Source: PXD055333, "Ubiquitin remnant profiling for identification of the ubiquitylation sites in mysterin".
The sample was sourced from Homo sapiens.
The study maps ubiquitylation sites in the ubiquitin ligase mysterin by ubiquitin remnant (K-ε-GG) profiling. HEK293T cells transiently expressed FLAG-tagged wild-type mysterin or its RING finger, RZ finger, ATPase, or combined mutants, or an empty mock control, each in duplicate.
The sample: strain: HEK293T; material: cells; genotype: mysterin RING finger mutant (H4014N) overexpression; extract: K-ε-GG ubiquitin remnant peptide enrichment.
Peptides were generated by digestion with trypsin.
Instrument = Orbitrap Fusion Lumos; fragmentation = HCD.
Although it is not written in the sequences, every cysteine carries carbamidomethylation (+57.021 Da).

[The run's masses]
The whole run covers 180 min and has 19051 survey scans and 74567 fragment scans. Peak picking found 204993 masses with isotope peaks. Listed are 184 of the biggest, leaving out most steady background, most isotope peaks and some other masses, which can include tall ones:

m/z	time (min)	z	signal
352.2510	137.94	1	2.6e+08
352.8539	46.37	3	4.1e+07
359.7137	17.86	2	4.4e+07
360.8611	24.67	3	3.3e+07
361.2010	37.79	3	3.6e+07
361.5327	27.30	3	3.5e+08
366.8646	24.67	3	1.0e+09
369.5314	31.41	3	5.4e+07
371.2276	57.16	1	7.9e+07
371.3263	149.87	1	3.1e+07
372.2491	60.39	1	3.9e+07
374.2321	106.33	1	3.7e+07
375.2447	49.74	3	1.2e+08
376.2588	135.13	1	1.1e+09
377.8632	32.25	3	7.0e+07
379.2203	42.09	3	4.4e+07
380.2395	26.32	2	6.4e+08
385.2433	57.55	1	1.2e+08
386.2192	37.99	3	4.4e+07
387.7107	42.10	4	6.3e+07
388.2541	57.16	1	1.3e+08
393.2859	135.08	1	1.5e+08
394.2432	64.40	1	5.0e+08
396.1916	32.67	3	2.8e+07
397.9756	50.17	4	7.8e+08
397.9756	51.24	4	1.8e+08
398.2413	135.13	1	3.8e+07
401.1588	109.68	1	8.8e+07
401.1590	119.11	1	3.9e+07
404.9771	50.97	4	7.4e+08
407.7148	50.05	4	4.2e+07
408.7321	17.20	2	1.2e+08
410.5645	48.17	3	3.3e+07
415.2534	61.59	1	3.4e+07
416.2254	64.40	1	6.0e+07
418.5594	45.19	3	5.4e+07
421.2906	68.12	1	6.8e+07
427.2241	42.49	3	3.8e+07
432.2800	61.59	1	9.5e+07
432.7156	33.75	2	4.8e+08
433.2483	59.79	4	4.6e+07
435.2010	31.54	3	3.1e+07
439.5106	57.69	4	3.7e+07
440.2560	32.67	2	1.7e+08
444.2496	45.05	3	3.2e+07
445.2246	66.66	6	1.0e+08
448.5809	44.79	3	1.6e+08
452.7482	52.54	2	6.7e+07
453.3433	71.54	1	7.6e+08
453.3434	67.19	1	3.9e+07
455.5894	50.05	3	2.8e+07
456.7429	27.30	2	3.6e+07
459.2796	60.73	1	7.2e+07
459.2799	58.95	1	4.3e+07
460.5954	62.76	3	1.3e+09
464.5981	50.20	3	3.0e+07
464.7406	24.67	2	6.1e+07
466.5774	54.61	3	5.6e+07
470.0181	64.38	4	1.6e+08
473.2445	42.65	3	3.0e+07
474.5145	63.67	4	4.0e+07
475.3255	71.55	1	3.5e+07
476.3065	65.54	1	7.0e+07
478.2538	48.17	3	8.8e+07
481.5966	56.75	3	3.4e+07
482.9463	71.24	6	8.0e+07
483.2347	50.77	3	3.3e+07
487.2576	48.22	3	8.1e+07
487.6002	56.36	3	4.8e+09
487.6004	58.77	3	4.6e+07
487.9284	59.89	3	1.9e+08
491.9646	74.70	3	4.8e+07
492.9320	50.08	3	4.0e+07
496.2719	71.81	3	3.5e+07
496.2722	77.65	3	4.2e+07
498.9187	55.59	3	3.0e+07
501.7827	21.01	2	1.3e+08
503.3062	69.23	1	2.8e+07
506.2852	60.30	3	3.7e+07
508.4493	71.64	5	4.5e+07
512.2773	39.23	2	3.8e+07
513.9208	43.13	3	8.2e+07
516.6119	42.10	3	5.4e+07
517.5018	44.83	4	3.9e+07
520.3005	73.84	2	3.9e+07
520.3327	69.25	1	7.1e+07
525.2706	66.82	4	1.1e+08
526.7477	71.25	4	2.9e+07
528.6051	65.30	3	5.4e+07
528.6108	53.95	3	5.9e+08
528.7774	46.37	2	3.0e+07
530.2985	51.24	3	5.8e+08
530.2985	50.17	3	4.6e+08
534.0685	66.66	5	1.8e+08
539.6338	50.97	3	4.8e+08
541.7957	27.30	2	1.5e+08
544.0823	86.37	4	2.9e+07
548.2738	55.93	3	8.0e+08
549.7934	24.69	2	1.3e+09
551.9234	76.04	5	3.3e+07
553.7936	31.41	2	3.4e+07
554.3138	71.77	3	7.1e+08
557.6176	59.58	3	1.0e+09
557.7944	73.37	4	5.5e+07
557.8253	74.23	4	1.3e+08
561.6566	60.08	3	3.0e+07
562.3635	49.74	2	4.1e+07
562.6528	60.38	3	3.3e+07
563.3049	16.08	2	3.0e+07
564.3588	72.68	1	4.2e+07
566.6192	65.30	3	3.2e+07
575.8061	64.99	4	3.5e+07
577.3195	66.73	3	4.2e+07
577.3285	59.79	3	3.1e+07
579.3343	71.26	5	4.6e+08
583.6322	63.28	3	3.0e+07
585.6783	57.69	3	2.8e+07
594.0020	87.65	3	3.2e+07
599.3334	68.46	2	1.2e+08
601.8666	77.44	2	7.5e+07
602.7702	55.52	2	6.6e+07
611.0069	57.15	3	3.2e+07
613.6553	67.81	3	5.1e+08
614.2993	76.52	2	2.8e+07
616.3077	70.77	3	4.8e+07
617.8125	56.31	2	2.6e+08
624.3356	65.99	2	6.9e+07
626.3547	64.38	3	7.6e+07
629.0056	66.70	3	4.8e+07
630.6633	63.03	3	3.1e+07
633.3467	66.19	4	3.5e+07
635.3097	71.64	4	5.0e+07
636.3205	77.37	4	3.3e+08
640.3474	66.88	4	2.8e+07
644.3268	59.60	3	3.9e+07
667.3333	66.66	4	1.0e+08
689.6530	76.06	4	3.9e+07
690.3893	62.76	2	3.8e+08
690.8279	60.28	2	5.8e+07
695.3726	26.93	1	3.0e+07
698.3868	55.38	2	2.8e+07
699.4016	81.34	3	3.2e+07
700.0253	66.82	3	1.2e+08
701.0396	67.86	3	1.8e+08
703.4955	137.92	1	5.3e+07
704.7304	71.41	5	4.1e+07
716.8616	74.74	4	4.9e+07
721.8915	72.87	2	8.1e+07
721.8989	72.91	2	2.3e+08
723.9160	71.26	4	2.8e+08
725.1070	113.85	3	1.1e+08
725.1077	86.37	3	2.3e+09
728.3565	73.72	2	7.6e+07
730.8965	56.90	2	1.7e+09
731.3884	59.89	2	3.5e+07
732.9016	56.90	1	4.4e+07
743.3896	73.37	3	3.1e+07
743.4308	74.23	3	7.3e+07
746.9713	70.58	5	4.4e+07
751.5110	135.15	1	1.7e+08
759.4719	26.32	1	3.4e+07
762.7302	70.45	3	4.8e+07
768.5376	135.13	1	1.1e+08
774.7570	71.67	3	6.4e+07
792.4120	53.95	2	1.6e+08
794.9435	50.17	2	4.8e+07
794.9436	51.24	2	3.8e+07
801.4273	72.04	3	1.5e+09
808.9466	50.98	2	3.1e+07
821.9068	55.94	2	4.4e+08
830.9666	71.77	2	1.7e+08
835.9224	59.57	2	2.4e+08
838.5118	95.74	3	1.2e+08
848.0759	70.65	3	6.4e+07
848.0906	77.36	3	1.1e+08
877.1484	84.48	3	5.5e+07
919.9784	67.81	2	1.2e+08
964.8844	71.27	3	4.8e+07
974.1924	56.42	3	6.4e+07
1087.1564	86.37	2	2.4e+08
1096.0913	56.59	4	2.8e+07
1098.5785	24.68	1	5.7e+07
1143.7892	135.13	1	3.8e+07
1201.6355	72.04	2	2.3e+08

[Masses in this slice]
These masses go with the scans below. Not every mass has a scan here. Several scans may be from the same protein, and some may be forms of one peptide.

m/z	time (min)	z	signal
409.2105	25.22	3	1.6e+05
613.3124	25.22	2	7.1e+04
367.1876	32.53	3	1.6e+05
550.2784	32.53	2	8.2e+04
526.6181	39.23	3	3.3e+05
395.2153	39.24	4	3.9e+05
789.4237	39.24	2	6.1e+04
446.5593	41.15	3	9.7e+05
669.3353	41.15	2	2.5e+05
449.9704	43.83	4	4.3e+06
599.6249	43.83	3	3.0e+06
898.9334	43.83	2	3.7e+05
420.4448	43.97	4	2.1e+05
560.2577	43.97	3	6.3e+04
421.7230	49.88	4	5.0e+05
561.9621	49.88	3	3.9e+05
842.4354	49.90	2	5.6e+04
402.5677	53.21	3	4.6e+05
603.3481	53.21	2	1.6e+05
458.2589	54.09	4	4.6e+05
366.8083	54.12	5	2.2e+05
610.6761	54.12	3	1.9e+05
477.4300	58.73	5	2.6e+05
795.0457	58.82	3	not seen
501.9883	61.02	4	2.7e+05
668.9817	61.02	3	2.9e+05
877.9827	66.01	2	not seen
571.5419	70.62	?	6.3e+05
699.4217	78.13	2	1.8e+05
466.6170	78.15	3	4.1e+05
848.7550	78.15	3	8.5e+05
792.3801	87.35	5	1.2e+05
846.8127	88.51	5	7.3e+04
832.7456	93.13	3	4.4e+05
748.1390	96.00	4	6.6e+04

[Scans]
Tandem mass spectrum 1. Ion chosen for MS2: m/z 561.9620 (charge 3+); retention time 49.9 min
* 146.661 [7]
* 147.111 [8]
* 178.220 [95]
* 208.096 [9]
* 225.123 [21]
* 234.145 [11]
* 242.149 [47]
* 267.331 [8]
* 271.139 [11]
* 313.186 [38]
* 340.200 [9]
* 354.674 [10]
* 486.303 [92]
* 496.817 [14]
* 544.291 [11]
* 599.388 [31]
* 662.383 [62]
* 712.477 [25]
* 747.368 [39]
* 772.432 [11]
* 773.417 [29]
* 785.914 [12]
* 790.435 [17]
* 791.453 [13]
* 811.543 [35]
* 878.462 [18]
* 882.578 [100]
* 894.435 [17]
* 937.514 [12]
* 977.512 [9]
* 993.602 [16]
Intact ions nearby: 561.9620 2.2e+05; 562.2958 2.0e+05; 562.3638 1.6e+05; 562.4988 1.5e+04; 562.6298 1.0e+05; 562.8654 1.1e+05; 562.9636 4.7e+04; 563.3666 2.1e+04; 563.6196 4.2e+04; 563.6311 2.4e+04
Peak annotations: 662.383 y5, 747.368 b6, 773.417 y6-17, 790.435 y6, 894.435 b7, 937.514 y7, 772.432 y6-18, 234.145 y2, 147.111 y1
Interpretation: IKEDNFFQVSK[GG]SK
Probability correct: 90%
Source protein: Riboflavin kinase (RFK, Q969G6)

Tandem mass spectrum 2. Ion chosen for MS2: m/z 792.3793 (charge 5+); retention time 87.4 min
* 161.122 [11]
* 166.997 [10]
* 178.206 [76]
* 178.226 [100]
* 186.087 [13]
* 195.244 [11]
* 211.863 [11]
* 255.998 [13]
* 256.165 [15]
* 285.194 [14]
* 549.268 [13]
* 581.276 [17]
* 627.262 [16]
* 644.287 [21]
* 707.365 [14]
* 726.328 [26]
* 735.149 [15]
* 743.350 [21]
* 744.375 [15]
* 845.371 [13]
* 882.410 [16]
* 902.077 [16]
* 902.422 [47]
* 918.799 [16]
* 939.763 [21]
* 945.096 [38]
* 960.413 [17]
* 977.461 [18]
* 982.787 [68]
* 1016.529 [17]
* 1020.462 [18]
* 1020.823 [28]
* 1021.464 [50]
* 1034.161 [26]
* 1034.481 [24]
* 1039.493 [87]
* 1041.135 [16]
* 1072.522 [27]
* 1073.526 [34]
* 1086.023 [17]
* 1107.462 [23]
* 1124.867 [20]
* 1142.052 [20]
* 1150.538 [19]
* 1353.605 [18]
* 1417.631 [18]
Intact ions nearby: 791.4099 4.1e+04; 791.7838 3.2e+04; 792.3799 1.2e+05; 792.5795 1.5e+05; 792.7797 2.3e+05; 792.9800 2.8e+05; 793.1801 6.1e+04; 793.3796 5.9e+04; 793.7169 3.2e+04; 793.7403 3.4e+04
Peak annotations: 1039.493 y24^3+, 982.787 y22^3+, 1021.464 y15^2+, 945.096 y21^3+, 1072.522 y25^3+, 726.328 b8-17, 1107.462 y8, 743.350 b8, 644.287 b7, 1142.052 y17^2+, 1020.462 y23^3+, 960.413 y7, 581.276 y4, 882.410 b10-17, 902.077 y20^3+, 627.262 b7-17, 256.165 int. VGV, 845.371 y6, 186.087 b2
Interpretation: ANNMGVGVVGIIECNFLKPTHNK[GG]QDFDYTNEYR
Probability correct: 85%
Source protein: MORC family CW-type zinc finger protein 3 (MORC3, Q14149)

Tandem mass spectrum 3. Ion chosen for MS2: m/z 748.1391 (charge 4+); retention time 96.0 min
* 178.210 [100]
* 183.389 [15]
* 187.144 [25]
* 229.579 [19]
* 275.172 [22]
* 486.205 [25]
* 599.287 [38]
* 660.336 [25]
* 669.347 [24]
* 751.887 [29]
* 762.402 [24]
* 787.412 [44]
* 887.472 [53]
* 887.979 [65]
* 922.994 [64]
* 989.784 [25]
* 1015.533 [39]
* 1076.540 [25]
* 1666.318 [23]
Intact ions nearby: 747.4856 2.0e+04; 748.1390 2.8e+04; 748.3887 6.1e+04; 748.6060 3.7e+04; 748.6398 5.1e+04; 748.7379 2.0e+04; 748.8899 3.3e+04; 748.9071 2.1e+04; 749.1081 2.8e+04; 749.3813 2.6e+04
Peak annotations: 887.979 y16^2+ iso1, 922.994 y17^2+, 887.472 y16^2+, 787.412 y14^2+, 599.287 b5-17, 751.887 y13^2+, 486.205 b4-17, 1076.540 y9, 669.347 b6-18, 275.172 y2
Interpretation: QM[Oxidation]INLAESK[GG]ASLAAILEHSLFSTEQK
Probability correct: 60%
Source protein: MORC family CW-type zinc finger protein 3 (MORC3, Q14149), if the peptide is right

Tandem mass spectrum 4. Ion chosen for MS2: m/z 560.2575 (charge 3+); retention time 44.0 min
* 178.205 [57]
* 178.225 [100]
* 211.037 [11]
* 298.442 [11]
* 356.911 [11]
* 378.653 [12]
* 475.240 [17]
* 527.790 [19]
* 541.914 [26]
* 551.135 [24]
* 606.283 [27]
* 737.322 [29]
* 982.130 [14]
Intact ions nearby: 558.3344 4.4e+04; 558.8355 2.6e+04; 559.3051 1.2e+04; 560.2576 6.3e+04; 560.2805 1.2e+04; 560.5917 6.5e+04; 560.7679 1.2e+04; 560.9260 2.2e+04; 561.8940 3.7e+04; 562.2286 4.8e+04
Peak annotations: 737.322 y5, 606.283 y4, 475.240 y3
Interpretation: NK[GG]DHYGIMMYHR
Probability correct: 90%
Source protein: MORC family CW-type zinc finger protein 3 (MORC3, Q14149)

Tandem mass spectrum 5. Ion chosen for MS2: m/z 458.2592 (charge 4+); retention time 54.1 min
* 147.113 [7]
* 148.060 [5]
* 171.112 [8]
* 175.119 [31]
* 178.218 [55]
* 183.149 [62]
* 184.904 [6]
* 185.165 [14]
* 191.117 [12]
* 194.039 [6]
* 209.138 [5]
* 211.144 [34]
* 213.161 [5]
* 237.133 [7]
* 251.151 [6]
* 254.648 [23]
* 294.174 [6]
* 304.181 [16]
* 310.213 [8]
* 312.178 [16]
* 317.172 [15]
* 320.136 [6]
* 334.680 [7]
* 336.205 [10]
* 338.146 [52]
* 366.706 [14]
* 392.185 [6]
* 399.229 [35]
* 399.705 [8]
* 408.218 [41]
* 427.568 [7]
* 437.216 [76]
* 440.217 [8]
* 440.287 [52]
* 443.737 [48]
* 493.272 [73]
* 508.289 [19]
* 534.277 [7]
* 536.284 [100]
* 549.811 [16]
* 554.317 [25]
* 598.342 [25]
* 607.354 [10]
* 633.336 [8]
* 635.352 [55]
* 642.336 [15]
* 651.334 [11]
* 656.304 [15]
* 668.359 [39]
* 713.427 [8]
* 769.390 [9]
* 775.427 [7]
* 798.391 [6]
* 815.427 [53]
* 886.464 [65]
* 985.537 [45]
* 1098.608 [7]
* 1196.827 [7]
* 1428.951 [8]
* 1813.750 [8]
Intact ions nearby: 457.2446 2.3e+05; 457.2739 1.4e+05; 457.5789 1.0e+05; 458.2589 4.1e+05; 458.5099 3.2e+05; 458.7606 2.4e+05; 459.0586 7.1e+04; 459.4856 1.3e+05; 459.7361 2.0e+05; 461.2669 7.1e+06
Peak annotations: 536.284 b5, 437.216 b4, 493.272 y7^2+, 886.464 y6, 183.149 int. PI-28, 635.352 b6, 815.427 y5, 338.146 b3, 443.737 y6^2+, 985.537 y7, 408.218 y5^2+, 668.359 y4, 399.229 y9^3+, 211.144 int. PI, 175.119 y1, 554.317 y3, 598.342 y9^2+, 508.289 a5, 312.178 y2, 549.811 y8^2+, 185.165 int. IV-28, 366.706 b7^2+, 651.334 y4-17, 336.205 int. HVV, 607.354 a6, 310.213 int. VPI, 171.112 int. VA, 399.705 y5-17^2+, 334.680 y4^2+, 237.133 int. HV, 1098.608 y8, 320.136 b3-18, 213.161 int. IV, 209.138 int. HV-28
Interpretation: AEHVVVPIVAFNK[GG]HR
Probability correct: 99%
Source protein: MORC family CW-type zinc finger protein 3 (MORC3, Q14149)

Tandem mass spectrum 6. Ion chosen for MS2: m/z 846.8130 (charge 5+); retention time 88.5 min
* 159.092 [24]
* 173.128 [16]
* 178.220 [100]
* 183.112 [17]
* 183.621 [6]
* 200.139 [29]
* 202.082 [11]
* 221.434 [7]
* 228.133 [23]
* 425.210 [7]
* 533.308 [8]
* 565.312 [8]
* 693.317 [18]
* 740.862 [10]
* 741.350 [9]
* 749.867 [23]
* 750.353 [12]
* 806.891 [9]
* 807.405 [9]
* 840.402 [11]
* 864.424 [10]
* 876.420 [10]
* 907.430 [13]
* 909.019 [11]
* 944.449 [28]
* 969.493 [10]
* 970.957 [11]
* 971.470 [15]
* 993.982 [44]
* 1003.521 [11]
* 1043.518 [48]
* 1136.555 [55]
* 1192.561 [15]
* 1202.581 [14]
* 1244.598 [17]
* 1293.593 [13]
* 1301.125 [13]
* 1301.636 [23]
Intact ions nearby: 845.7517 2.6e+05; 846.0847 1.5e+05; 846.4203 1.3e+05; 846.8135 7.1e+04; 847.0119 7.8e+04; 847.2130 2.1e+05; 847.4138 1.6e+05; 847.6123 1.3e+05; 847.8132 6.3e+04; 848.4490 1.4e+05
Peak annotations: no ion series assigned
Interpretation: unidentified

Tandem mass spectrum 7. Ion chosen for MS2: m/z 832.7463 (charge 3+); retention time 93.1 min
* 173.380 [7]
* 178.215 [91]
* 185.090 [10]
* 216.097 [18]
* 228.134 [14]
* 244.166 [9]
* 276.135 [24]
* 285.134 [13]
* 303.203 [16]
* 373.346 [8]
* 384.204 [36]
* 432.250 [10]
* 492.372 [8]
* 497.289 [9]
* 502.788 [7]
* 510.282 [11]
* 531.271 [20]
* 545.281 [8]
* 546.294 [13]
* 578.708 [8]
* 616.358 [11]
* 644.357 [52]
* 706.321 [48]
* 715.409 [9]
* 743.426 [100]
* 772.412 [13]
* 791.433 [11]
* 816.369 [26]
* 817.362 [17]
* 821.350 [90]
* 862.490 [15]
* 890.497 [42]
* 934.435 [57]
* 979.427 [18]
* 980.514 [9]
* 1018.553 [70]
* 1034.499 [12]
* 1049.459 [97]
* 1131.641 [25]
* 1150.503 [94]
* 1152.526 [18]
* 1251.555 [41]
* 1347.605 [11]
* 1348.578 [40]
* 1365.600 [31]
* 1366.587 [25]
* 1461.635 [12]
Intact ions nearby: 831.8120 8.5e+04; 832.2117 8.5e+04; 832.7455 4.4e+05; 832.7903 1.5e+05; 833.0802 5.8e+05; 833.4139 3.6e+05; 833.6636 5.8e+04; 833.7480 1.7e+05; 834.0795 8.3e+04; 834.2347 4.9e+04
Peak annotations: 743.426 b6, 1049.459 y9, 1150.503 y10, 821.350 y7, 1018.553 b8, 934.435 y8, 644.357 b5, 706.321 y6, 890.497 b7, 1251.555 y11, 1348.578 y12-17, 384.204 b3, 1365.600 y12, 1131.641 b9, 276.135 int. FQ, 531.271 b4, 216.097 int. NT, 303.203 y3, 228.134 int. LN, 285.134 int. FH, 546.294 y5, 616.358 a5, 432.250 y4, 497.289 int. HFLV
Interpretation: VFHFLVFQLNTTDLDCNEGVK
Probability correct: 99%
Source protein: Large ribosomal subunit protein mL37 (MRPL37, Q9BZE1)

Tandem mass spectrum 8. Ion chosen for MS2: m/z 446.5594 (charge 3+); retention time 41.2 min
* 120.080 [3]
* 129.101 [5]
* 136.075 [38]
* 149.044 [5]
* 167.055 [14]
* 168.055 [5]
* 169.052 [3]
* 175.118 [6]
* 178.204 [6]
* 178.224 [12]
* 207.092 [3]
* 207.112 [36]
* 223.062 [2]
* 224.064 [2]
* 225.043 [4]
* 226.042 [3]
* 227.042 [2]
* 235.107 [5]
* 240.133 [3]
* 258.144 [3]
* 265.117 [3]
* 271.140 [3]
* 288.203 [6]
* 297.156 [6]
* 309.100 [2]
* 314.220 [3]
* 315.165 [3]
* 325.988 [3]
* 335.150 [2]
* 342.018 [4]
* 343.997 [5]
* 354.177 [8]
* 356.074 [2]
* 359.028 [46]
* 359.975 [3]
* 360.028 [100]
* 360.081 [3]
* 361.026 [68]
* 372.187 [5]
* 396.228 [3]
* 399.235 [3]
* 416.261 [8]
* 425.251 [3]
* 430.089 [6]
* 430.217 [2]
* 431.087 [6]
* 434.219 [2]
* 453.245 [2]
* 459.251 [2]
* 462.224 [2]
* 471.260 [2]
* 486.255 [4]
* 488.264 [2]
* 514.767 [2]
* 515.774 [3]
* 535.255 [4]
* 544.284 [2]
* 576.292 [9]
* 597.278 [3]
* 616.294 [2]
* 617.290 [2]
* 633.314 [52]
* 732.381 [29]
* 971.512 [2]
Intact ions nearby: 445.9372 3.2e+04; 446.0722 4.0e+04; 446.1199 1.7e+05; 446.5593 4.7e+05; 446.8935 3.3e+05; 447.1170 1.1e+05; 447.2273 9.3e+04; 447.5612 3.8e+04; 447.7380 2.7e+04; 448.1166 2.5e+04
Peak annotations: 633.314 y5, 136.075 imm. Y, 207.112 a2, 732.381 y6, 576.292 y4, 416.261 y3, 288.203 y2, 175.118 y1, 235.107 b2, 535.255 int. YEK[GG], 399.235 y3-17
Interpretation: AYEK[GG]VGCQLR
Probability correct: 99%
Source protein: MORC family CW-type zinc finger protein 3 (MORC3, Q14149)

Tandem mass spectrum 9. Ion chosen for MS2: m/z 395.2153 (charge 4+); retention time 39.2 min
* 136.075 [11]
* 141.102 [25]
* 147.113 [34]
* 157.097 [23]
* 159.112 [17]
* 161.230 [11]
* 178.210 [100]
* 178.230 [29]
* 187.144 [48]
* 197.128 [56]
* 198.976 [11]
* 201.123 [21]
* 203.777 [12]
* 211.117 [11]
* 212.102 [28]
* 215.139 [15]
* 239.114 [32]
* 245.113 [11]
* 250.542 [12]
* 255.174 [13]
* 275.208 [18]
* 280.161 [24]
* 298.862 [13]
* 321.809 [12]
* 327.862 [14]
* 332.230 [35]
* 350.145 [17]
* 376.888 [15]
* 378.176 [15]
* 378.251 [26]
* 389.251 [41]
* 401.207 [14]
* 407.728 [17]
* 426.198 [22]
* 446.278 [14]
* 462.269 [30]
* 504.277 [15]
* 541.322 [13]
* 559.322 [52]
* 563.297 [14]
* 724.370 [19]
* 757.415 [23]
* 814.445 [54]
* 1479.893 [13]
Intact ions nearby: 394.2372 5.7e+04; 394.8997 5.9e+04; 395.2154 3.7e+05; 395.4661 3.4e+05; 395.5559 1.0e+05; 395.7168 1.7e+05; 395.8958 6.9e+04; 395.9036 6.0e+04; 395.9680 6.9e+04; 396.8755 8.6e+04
Peak annotations: 814.445 y6, 389.251 y2, 147.113 y1, 157.097 b2, 407.728 y6^2+, 504.277 y3
Interpretation: GVQLQTHPNVDK[GG]K
Probability correct: 85%
Source protein: Coatomer subunit delta (ARCN1, P48444)

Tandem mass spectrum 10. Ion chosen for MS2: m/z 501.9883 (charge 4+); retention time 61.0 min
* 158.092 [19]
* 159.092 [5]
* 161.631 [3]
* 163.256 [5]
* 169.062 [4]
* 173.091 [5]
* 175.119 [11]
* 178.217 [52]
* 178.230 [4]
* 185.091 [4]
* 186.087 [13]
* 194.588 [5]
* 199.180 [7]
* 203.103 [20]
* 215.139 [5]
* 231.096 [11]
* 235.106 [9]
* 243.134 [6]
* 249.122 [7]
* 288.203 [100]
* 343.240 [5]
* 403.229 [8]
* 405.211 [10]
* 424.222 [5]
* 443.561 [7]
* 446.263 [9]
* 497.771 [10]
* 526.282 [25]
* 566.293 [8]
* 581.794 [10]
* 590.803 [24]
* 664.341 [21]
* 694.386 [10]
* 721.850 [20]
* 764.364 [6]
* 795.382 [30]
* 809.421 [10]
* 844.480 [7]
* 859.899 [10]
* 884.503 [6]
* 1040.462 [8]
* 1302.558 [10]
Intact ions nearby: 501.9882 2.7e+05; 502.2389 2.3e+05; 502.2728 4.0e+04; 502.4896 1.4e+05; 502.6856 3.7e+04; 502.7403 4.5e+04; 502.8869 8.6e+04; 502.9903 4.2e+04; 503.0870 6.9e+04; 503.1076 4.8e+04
Peak annotations: 288.203 y2, 795.382 y11^2+, 526.282 y7^2+, 590.803 y8^2+, 664.341 y9^2+, 203.103 int. TE-28, 721.850 y10^2+, 158.092 a2, 186.087 b2, 175.119 y1, 231.096 int. TE, 809.421 y6, 859.899 y12^2+, 694.386 y5, 581.794 y8-18^2+, 405.211 y6^2+, 566.293 y4, 403.229 y3, 173.091 int. AT, 169.062 b2-17
Interpretation: NATEFDFEK[GG]DKYDIR
Probability correct: 99%
Source protein: MORC family CW-type zinc finger protein 3 (MORC3, Q14149)

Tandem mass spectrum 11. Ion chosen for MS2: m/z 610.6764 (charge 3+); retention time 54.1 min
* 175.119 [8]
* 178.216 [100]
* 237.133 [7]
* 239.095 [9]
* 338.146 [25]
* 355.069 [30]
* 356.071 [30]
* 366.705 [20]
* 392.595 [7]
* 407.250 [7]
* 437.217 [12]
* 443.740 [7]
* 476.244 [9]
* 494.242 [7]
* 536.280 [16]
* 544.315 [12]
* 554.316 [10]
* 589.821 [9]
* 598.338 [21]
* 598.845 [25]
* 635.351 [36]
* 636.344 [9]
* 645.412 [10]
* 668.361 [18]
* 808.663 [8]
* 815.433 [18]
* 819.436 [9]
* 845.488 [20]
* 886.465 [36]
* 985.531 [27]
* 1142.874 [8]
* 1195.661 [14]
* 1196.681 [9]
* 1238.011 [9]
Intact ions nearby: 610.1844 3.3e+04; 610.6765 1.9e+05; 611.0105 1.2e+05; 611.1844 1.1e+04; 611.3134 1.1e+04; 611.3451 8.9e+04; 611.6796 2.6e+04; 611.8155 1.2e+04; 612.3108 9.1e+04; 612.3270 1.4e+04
Same neutral mass as scan 5, at another charge and at about the same time. Recurring here: scan 5's y1, y3, y4, y5, y6, y6^2+, y7 and y9^2+.
Peak annotations: 886.465 y6, 635.351 b6, 985.531 y7, 598.845 y9^2+ iso1, 338.146 b3, 598.338 y9^2+, 366.705 b7^2+, 845.488 b8, 668.361 y4, 815.433 y5, 536.280 b5, 1195.661 y9, 437.217 b4, 554.316 y3, 589.821 y9-17^2+, 175.119 y1, 237.133 int. HV, 443.740 y6^2+
Interpretation: AEHVVVPIVAFNK[GG]HR
Probability correct: 99%
Source protein: MORC family CW-type zinc finger protein 3 (MORC3, Q14149)

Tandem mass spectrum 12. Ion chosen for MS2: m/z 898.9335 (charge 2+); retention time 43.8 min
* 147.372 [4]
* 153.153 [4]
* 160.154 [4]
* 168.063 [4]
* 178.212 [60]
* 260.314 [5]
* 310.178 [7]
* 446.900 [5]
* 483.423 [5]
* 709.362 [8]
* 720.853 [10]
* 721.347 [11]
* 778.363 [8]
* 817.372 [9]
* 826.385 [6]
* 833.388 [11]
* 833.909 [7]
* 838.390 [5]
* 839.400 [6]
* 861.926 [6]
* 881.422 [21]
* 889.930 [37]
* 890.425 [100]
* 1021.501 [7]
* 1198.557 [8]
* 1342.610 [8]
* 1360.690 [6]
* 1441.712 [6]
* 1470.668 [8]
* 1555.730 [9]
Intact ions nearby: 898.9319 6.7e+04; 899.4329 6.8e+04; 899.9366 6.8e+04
Peak annotations: 890.425 precursor-17^2+, 889.930 precursor-18^2+, 720.853 y10^2+, 817.372 b12-17^2+, 1555.730 y11, 778.363 y11^2+, 1198.557 y9, 1470.668 b11-17, 709.362 y5, 1342.610 b10-17, 310.178 y2, 1021.501 y8-17, 826.385 y12-17^2+, 838.390 y6
Interpretation: QLDK[GG]CSIERDQYK
Probability correct: 99%
Source protein: MORC family CW-type zinc finger protein 3 (MORC3, Q14149)

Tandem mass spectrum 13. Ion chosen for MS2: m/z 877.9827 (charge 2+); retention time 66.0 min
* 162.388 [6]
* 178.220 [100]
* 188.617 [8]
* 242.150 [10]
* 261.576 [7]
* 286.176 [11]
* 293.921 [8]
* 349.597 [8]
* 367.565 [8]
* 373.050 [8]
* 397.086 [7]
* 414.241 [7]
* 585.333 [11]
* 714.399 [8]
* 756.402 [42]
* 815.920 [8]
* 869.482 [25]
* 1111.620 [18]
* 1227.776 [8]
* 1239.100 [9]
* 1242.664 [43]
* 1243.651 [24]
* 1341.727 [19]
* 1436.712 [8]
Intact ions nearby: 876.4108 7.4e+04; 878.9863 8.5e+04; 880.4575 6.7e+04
Peak annotations: 1242.664 y10, 756.402 y7, 869.482 y8, 1341.727 y11, 1111.620 y9, 286.176 b3, 585.333 y5, 242.150 int. LQ
Interpretation: TALQVMK[GG]LGNPEIAR
Probability correct: 99%
Source protein: Cyclin-dependent kinase 4 inhibitor C (CDKN2C, P42773)

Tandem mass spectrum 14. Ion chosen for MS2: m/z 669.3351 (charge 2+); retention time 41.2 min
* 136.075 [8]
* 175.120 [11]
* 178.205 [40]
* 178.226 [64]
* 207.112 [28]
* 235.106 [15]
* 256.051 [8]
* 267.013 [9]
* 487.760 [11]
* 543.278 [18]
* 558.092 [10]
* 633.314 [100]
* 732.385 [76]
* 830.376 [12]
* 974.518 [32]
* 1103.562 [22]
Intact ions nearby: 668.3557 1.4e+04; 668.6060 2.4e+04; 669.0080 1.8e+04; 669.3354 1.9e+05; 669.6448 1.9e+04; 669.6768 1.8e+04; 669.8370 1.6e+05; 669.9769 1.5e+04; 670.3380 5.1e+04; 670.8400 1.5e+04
The same neutral mass as scan 8, at another charge and at about the same time. The peaks in common include scan 8's b2, y1, y5 and y6.
Peak annotations: 633.314 y5, 732.385 y6, 974.518 y7, 207.112 a2, 1103.562 y8, 543.278 y8-18^2+, 235.106 b2, 175.120 y1, 487.760 y7^2+, 136.075 imm. Y
Interpretation: AYEK[GG]VGCQLR
Probability correct: 99%
Source protein: MORC family CW-type zinc finger protein 3 (MORC3, Q14149)

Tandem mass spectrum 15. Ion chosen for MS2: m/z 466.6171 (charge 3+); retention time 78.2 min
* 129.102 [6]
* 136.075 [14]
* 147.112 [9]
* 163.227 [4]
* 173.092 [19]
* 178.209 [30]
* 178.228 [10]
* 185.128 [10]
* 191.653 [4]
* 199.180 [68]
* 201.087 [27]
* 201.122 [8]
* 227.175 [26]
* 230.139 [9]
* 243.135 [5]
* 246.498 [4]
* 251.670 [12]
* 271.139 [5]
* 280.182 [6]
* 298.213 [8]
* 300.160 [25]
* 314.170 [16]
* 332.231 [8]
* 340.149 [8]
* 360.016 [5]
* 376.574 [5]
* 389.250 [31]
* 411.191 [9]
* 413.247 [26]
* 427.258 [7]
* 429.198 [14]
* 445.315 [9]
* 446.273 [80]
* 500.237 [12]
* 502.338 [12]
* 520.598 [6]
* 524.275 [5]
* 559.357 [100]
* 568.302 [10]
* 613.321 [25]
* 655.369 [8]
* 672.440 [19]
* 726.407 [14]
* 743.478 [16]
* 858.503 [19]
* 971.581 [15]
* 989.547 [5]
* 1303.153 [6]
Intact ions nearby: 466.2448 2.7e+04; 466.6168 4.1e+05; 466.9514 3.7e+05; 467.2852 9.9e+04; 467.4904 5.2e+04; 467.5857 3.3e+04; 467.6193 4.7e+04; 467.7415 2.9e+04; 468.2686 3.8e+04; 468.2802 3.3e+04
Peak annotations: 559.357 y4, 446.273 y3, 199.180 a2, 389.250 y2, 201.087 int. AE, 227.175 b2, 672.440 y5, 173.092 int. AE-28, 858.503 y7, 743.478 y6, 314.170 int. LAE, 971.581 y8, 726.407 b7, 429.198 int. AELD, 185.128 int. LA, 147.112 y1, 298.213 b3, 655.369 b6, 427.258 b4, 280.182 y4^2+, 129.102 y1-18, 243.135 int. EL
Interpretation: LLAELDAIIGK[GG]K
Probability correct: 99%
Source protein: MORC family CW-type zinc finger protein 3 (MORC3, Q14149)

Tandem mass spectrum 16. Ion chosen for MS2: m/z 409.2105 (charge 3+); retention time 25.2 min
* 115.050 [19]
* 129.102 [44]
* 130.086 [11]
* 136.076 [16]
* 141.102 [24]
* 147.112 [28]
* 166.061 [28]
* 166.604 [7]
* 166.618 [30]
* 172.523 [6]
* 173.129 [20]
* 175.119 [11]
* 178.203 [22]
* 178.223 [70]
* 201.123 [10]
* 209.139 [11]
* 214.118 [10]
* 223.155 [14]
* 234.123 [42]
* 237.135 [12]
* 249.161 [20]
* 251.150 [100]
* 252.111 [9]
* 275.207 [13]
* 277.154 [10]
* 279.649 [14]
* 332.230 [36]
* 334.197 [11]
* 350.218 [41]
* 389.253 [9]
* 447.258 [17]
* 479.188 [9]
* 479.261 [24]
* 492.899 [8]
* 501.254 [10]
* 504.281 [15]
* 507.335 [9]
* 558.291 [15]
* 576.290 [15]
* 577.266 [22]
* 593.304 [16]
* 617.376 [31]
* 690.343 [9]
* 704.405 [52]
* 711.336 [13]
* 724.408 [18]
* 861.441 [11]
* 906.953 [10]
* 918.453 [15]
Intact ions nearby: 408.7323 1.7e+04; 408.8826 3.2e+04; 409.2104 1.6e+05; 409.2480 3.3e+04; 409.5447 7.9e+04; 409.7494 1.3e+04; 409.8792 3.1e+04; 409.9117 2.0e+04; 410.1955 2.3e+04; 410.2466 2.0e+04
Peak annotations: 251.150 b2, 129.102 y1-18, 350.218 b3, 147.112 y1, 479.261 b4, 593.304 b5, 504.281 y3, 223.155 a2, 130.086 y1-17, 389.253 y2
Interpretation: LHVENEDK[GG]K
Probability correct: 99%
Source protein: Coatomer subunit delta (ARCN1, P48444)

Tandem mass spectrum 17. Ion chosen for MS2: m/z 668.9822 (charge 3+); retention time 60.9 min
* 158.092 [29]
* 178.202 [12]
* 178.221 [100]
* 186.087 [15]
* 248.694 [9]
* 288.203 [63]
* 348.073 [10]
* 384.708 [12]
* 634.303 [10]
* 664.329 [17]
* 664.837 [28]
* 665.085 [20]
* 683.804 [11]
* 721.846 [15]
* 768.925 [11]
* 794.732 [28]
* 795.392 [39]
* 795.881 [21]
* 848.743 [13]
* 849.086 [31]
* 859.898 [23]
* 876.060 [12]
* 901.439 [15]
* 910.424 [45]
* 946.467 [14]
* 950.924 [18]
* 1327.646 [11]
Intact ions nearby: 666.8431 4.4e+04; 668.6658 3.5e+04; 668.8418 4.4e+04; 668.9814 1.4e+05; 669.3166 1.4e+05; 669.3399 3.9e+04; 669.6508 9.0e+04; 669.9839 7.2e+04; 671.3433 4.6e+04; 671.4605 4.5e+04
Peak annotations: 288.203 y2, 910.424 y13^2+, 795.392 y11^2+, 158.092 a2, 859.898 y12^2+, 664.329 y9^2+, 186.087 b2, 901.439 y13-18^2+, 721.846 y10^2+, 1327.646 y9
Interpretation: NATEFDFEK[GG]DKYDIR
Probability correct: 45%
Also possible: NATEFDFEKDK[GG]YDIR (40%)
Same sequence; the site is what is uncertain.
Source protein: MORC family CW-type zinc finger protein 3 (MORC3, Q14149)

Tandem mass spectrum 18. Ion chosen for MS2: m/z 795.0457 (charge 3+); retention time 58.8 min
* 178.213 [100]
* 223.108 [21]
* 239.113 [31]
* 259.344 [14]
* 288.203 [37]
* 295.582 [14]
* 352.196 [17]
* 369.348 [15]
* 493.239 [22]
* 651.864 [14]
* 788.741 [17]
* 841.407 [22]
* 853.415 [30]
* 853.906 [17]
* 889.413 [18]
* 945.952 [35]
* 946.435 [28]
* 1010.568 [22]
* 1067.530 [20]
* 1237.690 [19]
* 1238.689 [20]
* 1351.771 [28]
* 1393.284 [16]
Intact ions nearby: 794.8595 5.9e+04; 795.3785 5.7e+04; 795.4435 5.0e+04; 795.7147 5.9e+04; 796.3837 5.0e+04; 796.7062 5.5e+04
Peak annotations: 288.203 y2, 945.952 y15^2+, 853.415 y13^2+, 493.239 b3, 223.108 a2
Interpretation: SYK[GG]NATEFDFEKDKYDIR
Probability correct: 50%
Source protein: MORC family CW-type zinc finger protein 3 (MORC3, Q14149), if the peptide is right

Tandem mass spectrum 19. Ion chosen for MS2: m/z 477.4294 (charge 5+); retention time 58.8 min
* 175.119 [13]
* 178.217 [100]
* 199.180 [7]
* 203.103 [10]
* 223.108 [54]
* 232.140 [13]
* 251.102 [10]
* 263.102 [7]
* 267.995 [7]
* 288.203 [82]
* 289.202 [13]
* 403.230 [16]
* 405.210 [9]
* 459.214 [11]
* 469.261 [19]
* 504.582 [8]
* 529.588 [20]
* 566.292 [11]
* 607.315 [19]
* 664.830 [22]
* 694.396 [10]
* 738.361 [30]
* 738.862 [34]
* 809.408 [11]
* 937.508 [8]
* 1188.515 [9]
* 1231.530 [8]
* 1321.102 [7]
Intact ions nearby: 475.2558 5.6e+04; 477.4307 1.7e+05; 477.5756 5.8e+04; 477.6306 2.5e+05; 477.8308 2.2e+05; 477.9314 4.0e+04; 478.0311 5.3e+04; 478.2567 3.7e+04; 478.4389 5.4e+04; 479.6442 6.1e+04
Relative to scan 10, this peptide measures about 378.19 Da heavier. Recurring here: that scan's y1, y2, y3, y4, y5, y6 and y6^2+.
Peak annotations: 288.203 y2, 223.108 a2, 738.862 y11^2+ iso1, 738.361 y11^2+, 664.830 y10^2+, 469.261 y7^2+, 607.315 y9^2+, 403.230 y3, 175.119 y1, 809.408 y6, 566.292 y4, 251.102 b2, 694.396 y5, 405.210 y6^2+, 937.508 y7, 263.102 int. FD
Interpretation: SYK[GG]NATEFDFEKDKYDIR
Probability correct: 99%
Source protein: MORC family CW-type zinc finger protein 3 (MORC3, Q14149)

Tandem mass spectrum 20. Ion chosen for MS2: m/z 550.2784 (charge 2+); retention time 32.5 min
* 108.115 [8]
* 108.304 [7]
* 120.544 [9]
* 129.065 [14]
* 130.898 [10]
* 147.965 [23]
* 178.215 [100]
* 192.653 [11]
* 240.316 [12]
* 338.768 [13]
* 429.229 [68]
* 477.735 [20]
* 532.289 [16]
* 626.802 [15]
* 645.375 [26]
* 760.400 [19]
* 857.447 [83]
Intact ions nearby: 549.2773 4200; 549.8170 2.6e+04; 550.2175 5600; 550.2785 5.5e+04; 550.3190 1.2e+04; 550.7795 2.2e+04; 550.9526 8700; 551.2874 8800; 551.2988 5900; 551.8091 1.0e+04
Peak annotations: 857.447 y6, 429.229 y6^2+, 645.375 y4, 477.735 y7-17^2+, 760.400 y5, 532.289 y3, 129.065 b2
Interpretation: GANPDLK[GG]DR
Probability correct: 99%
Source protein: Cyclin-dependent kinase 4 inhibitor C (CDKN2C, P42773)

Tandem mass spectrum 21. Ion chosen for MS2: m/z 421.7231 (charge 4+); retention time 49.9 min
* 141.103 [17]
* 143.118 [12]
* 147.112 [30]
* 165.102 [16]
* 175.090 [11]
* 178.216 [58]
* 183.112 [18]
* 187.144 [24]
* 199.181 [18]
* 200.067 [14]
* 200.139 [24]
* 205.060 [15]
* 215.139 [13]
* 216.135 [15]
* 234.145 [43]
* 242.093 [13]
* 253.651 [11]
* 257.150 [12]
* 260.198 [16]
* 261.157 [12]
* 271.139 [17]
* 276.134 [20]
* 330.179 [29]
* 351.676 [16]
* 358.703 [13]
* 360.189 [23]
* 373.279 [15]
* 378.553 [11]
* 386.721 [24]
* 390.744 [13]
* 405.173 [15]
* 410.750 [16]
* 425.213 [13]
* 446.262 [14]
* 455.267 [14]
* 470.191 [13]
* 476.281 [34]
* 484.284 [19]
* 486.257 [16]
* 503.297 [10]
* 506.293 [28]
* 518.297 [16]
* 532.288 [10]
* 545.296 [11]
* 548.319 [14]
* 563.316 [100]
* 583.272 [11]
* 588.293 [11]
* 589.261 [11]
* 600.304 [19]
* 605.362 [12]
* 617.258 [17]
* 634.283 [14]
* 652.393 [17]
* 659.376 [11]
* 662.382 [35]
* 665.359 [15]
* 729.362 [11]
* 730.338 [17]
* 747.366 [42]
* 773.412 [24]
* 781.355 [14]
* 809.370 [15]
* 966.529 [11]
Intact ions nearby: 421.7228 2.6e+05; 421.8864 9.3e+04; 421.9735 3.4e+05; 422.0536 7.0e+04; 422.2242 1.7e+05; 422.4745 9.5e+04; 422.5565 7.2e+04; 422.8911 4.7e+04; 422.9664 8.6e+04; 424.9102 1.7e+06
The same neutral mass as scan 1, in a different charge state and at about the same time. The peaks in common include scan 1's b6, y1, y2 and y5.
Peak annotations: 563.316 y4, 234.145 y2, 747.366 b6, 662.382 y5, 476.281 y3, 147.112 y1, 773.412 y6-17, 386.721 y6-18^2+, 600.304 b5, 730.338 b6-17, 486.257 b4, 216.135 y2-18, 545.296 y4-18, 729.362 b6-18, 583.272 b5-17
Interpretation: IKEDNFFQVSK[GG]SK
Probability correct: 99%
Source protein: Riboflavin kinase (RFK, Q969G6)

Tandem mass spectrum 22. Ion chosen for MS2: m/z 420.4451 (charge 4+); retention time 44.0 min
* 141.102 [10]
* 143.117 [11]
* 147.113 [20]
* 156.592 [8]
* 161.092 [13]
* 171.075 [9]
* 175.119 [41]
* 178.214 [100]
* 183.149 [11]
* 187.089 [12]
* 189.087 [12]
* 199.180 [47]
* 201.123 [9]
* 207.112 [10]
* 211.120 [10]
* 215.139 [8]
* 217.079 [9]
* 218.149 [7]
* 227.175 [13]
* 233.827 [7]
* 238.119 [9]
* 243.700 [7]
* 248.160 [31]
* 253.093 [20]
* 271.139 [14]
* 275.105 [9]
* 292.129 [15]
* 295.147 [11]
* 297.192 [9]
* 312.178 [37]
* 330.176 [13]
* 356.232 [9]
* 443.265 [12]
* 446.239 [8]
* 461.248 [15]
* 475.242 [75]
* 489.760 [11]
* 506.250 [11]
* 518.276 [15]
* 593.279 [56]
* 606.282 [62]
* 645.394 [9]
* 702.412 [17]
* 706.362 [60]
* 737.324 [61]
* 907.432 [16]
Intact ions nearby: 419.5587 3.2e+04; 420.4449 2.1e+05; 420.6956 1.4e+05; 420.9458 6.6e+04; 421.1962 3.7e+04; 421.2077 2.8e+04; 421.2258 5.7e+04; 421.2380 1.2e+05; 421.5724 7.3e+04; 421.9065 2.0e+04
Same neutral mass as scan 4, at another charge and at about the same time. Recurring here: scan 4's y3, y4 and y5.
Peak annotations: 475.242 y3, 606.282 y4, 737.324 y5, 175.119 y1, 312.178 y2, 907.432 y7, 156.592 y2^2+
Interpretation: NK[GG]DHYGIMMYHR
Probability correct: 99%
Source protein: MORC family CW-type zinc finger protein 3 (MORC3, Q14149)

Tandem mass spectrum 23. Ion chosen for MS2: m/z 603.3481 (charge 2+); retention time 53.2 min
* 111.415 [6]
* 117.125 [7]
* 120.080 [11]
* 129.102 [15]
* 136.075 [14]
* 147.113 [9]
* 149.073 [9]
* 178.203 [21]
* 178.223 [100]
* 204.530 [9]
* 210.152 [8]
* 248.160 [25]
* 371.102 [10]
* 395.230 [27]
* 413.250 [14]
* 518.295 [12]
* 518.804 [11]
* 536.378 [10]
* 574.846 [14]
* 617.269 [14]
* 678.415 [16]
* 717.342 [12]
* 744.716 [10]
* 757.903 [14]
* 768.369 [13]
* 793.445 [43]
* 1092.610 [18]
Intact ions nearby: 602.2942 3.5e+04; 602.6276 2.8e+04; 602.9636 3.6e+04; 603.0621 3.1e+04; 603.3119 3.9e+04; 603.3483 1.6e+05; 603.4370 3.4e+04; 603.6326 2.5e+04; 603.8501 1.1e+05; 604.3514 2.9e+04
Peak annotations: 793.445 y7, 395.230 y3, 248.160 y2, 1092.610 y9, 678.415 y6, 129.102 y1-18, 413.250 b3, 518.295 y8^2+, 120.080 imm. F, 147.113 y1
Interpretation: LGK[GG]DAIVFTK
Probability correct: 98%
Source protein: MORC family CW-type zinc finger protein 3 (MORC3, Q14149) (or a close relative)

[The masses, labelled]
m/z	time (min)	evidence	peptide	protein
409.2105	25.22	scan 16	LHVENEDK[GG]K	ARCN1
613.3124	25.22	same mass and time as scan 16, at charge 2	LHVENEDK[GG]K	ARCN1
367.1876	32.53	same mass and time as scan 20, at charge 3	GANPDLK[GG]DR	CDKN2C
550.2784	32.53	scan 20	GANPDLK[GG]DR	CDKN2C
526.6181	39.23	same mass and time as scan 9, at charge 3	GVQLQTHPNVDK[GG]K	ARCN1
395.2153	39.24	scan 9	GVQLQTHPNVDK[GG]K	ARCN1
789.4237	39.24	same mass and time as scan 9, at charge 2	GVQLQTHPNVDK[GG]K	ARCN1
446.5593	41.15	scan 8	AYEK[GG]VGCQLR	MORC3
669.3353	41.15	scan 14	AYEK[GG]VGCQLR	MORC3
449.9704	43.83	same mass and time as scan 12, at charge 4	QLDK[GG]CSIERDQYK	MORC3
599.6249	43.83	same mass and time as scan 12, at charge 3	QLDK[GG]CSIERDQYK	MORC3
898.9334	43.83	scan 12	QLDK[GG]CSIERDQYK	MORC3
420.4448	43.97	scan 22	NK[GG]DHYGIMMYHR	MORC3
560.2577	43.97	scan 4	NK[GG]DHYGIMMYHR	MORC3
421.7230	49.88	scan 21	IKEDNFFQVSK[GG]SK	RFK
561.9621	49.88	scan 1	IKEDNFFQVSK[GG]SK	RFK
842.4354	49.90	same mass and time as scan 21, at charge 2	IKEDNFFQVSK[GG]SK	RFK
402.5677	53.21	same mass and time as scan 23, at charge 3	LGK[GG]DAIVFTK	MORC3 (or a close relative)
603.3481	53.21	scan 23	LGK[GG]DAIVFTK	MORC3 (or a close relative)
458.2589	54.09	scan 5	AEHVVVPIVAFNK[GG]HR	MORC3
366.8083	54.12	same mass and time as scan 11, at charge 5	AEHVVVPIVAFNK[GG]HR	MORC3
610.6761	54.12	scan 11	AEHVVVPIVAFNK[GG]HR	MORC3
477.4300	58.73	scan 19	SYK[GG]NATEFDFEKDKYDIR	MORC3
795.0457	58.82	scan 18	SYK[GG]NATEFDFEKDKYDIR (uncertain)	MORC3, if the peptide is right
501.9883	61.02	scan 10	NATEFDFEK[GG]DKYDIR	MORC3
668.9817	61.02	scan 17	NATEFDFEK[GG]DKYDIR (site uncertain)	MORC3
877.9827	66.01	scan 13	TALQVMK[GG]LGNPEIAR	CDKN2C
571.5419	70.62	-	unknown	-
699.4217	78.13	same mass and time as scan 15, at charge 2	LLAELDAIIGK[GG]K	MORC3
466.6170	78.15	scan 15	LLAELDAIIGK[GG]K	MORC3
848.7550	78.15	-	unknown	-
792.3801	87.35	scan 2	ANNMGVGVVGIIECNFLKPTHNK[GG]QDFDYTNEYR	MORC3
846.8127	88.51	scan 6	unknown	-
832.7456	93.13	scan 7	VFHFLVFQLNTTDLDCNEGVK	MRPL37
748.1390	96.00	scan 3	QM[Oxidation]INLAESK[GG]ASLAAILEHSLFSTEQK (uncertain)	MORC3, if the peptide is right

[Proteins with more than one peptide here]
- Scans 2, 4, 5, 8, 10, 11, 12, 14, 15, 17, 19, 22 and 23: 9 peptides of MORC family CW-type zinc finger protein 3 (MORC3, Q14149). These scans cover residues 111-120, 140-154, 181-192, 203-220, 309-320, 326-368 and 822-834 of its 939 residues. 1 of the peptides could also come from a close relative. Scans 3 and 18 may belong here too.
- Scans 9 and 16: 2 peptides of Coatomer subunit delta (ARCN1, P48444). These scans cover residues 315-336 of its 511 residues.
- Scans 13 and 20: 2 peptides of Cyclin-dependent kinase 4 inhibitor C (CDKN2C, P42773). These scans cover residues 40-54 and 60-68 of its 168 residues.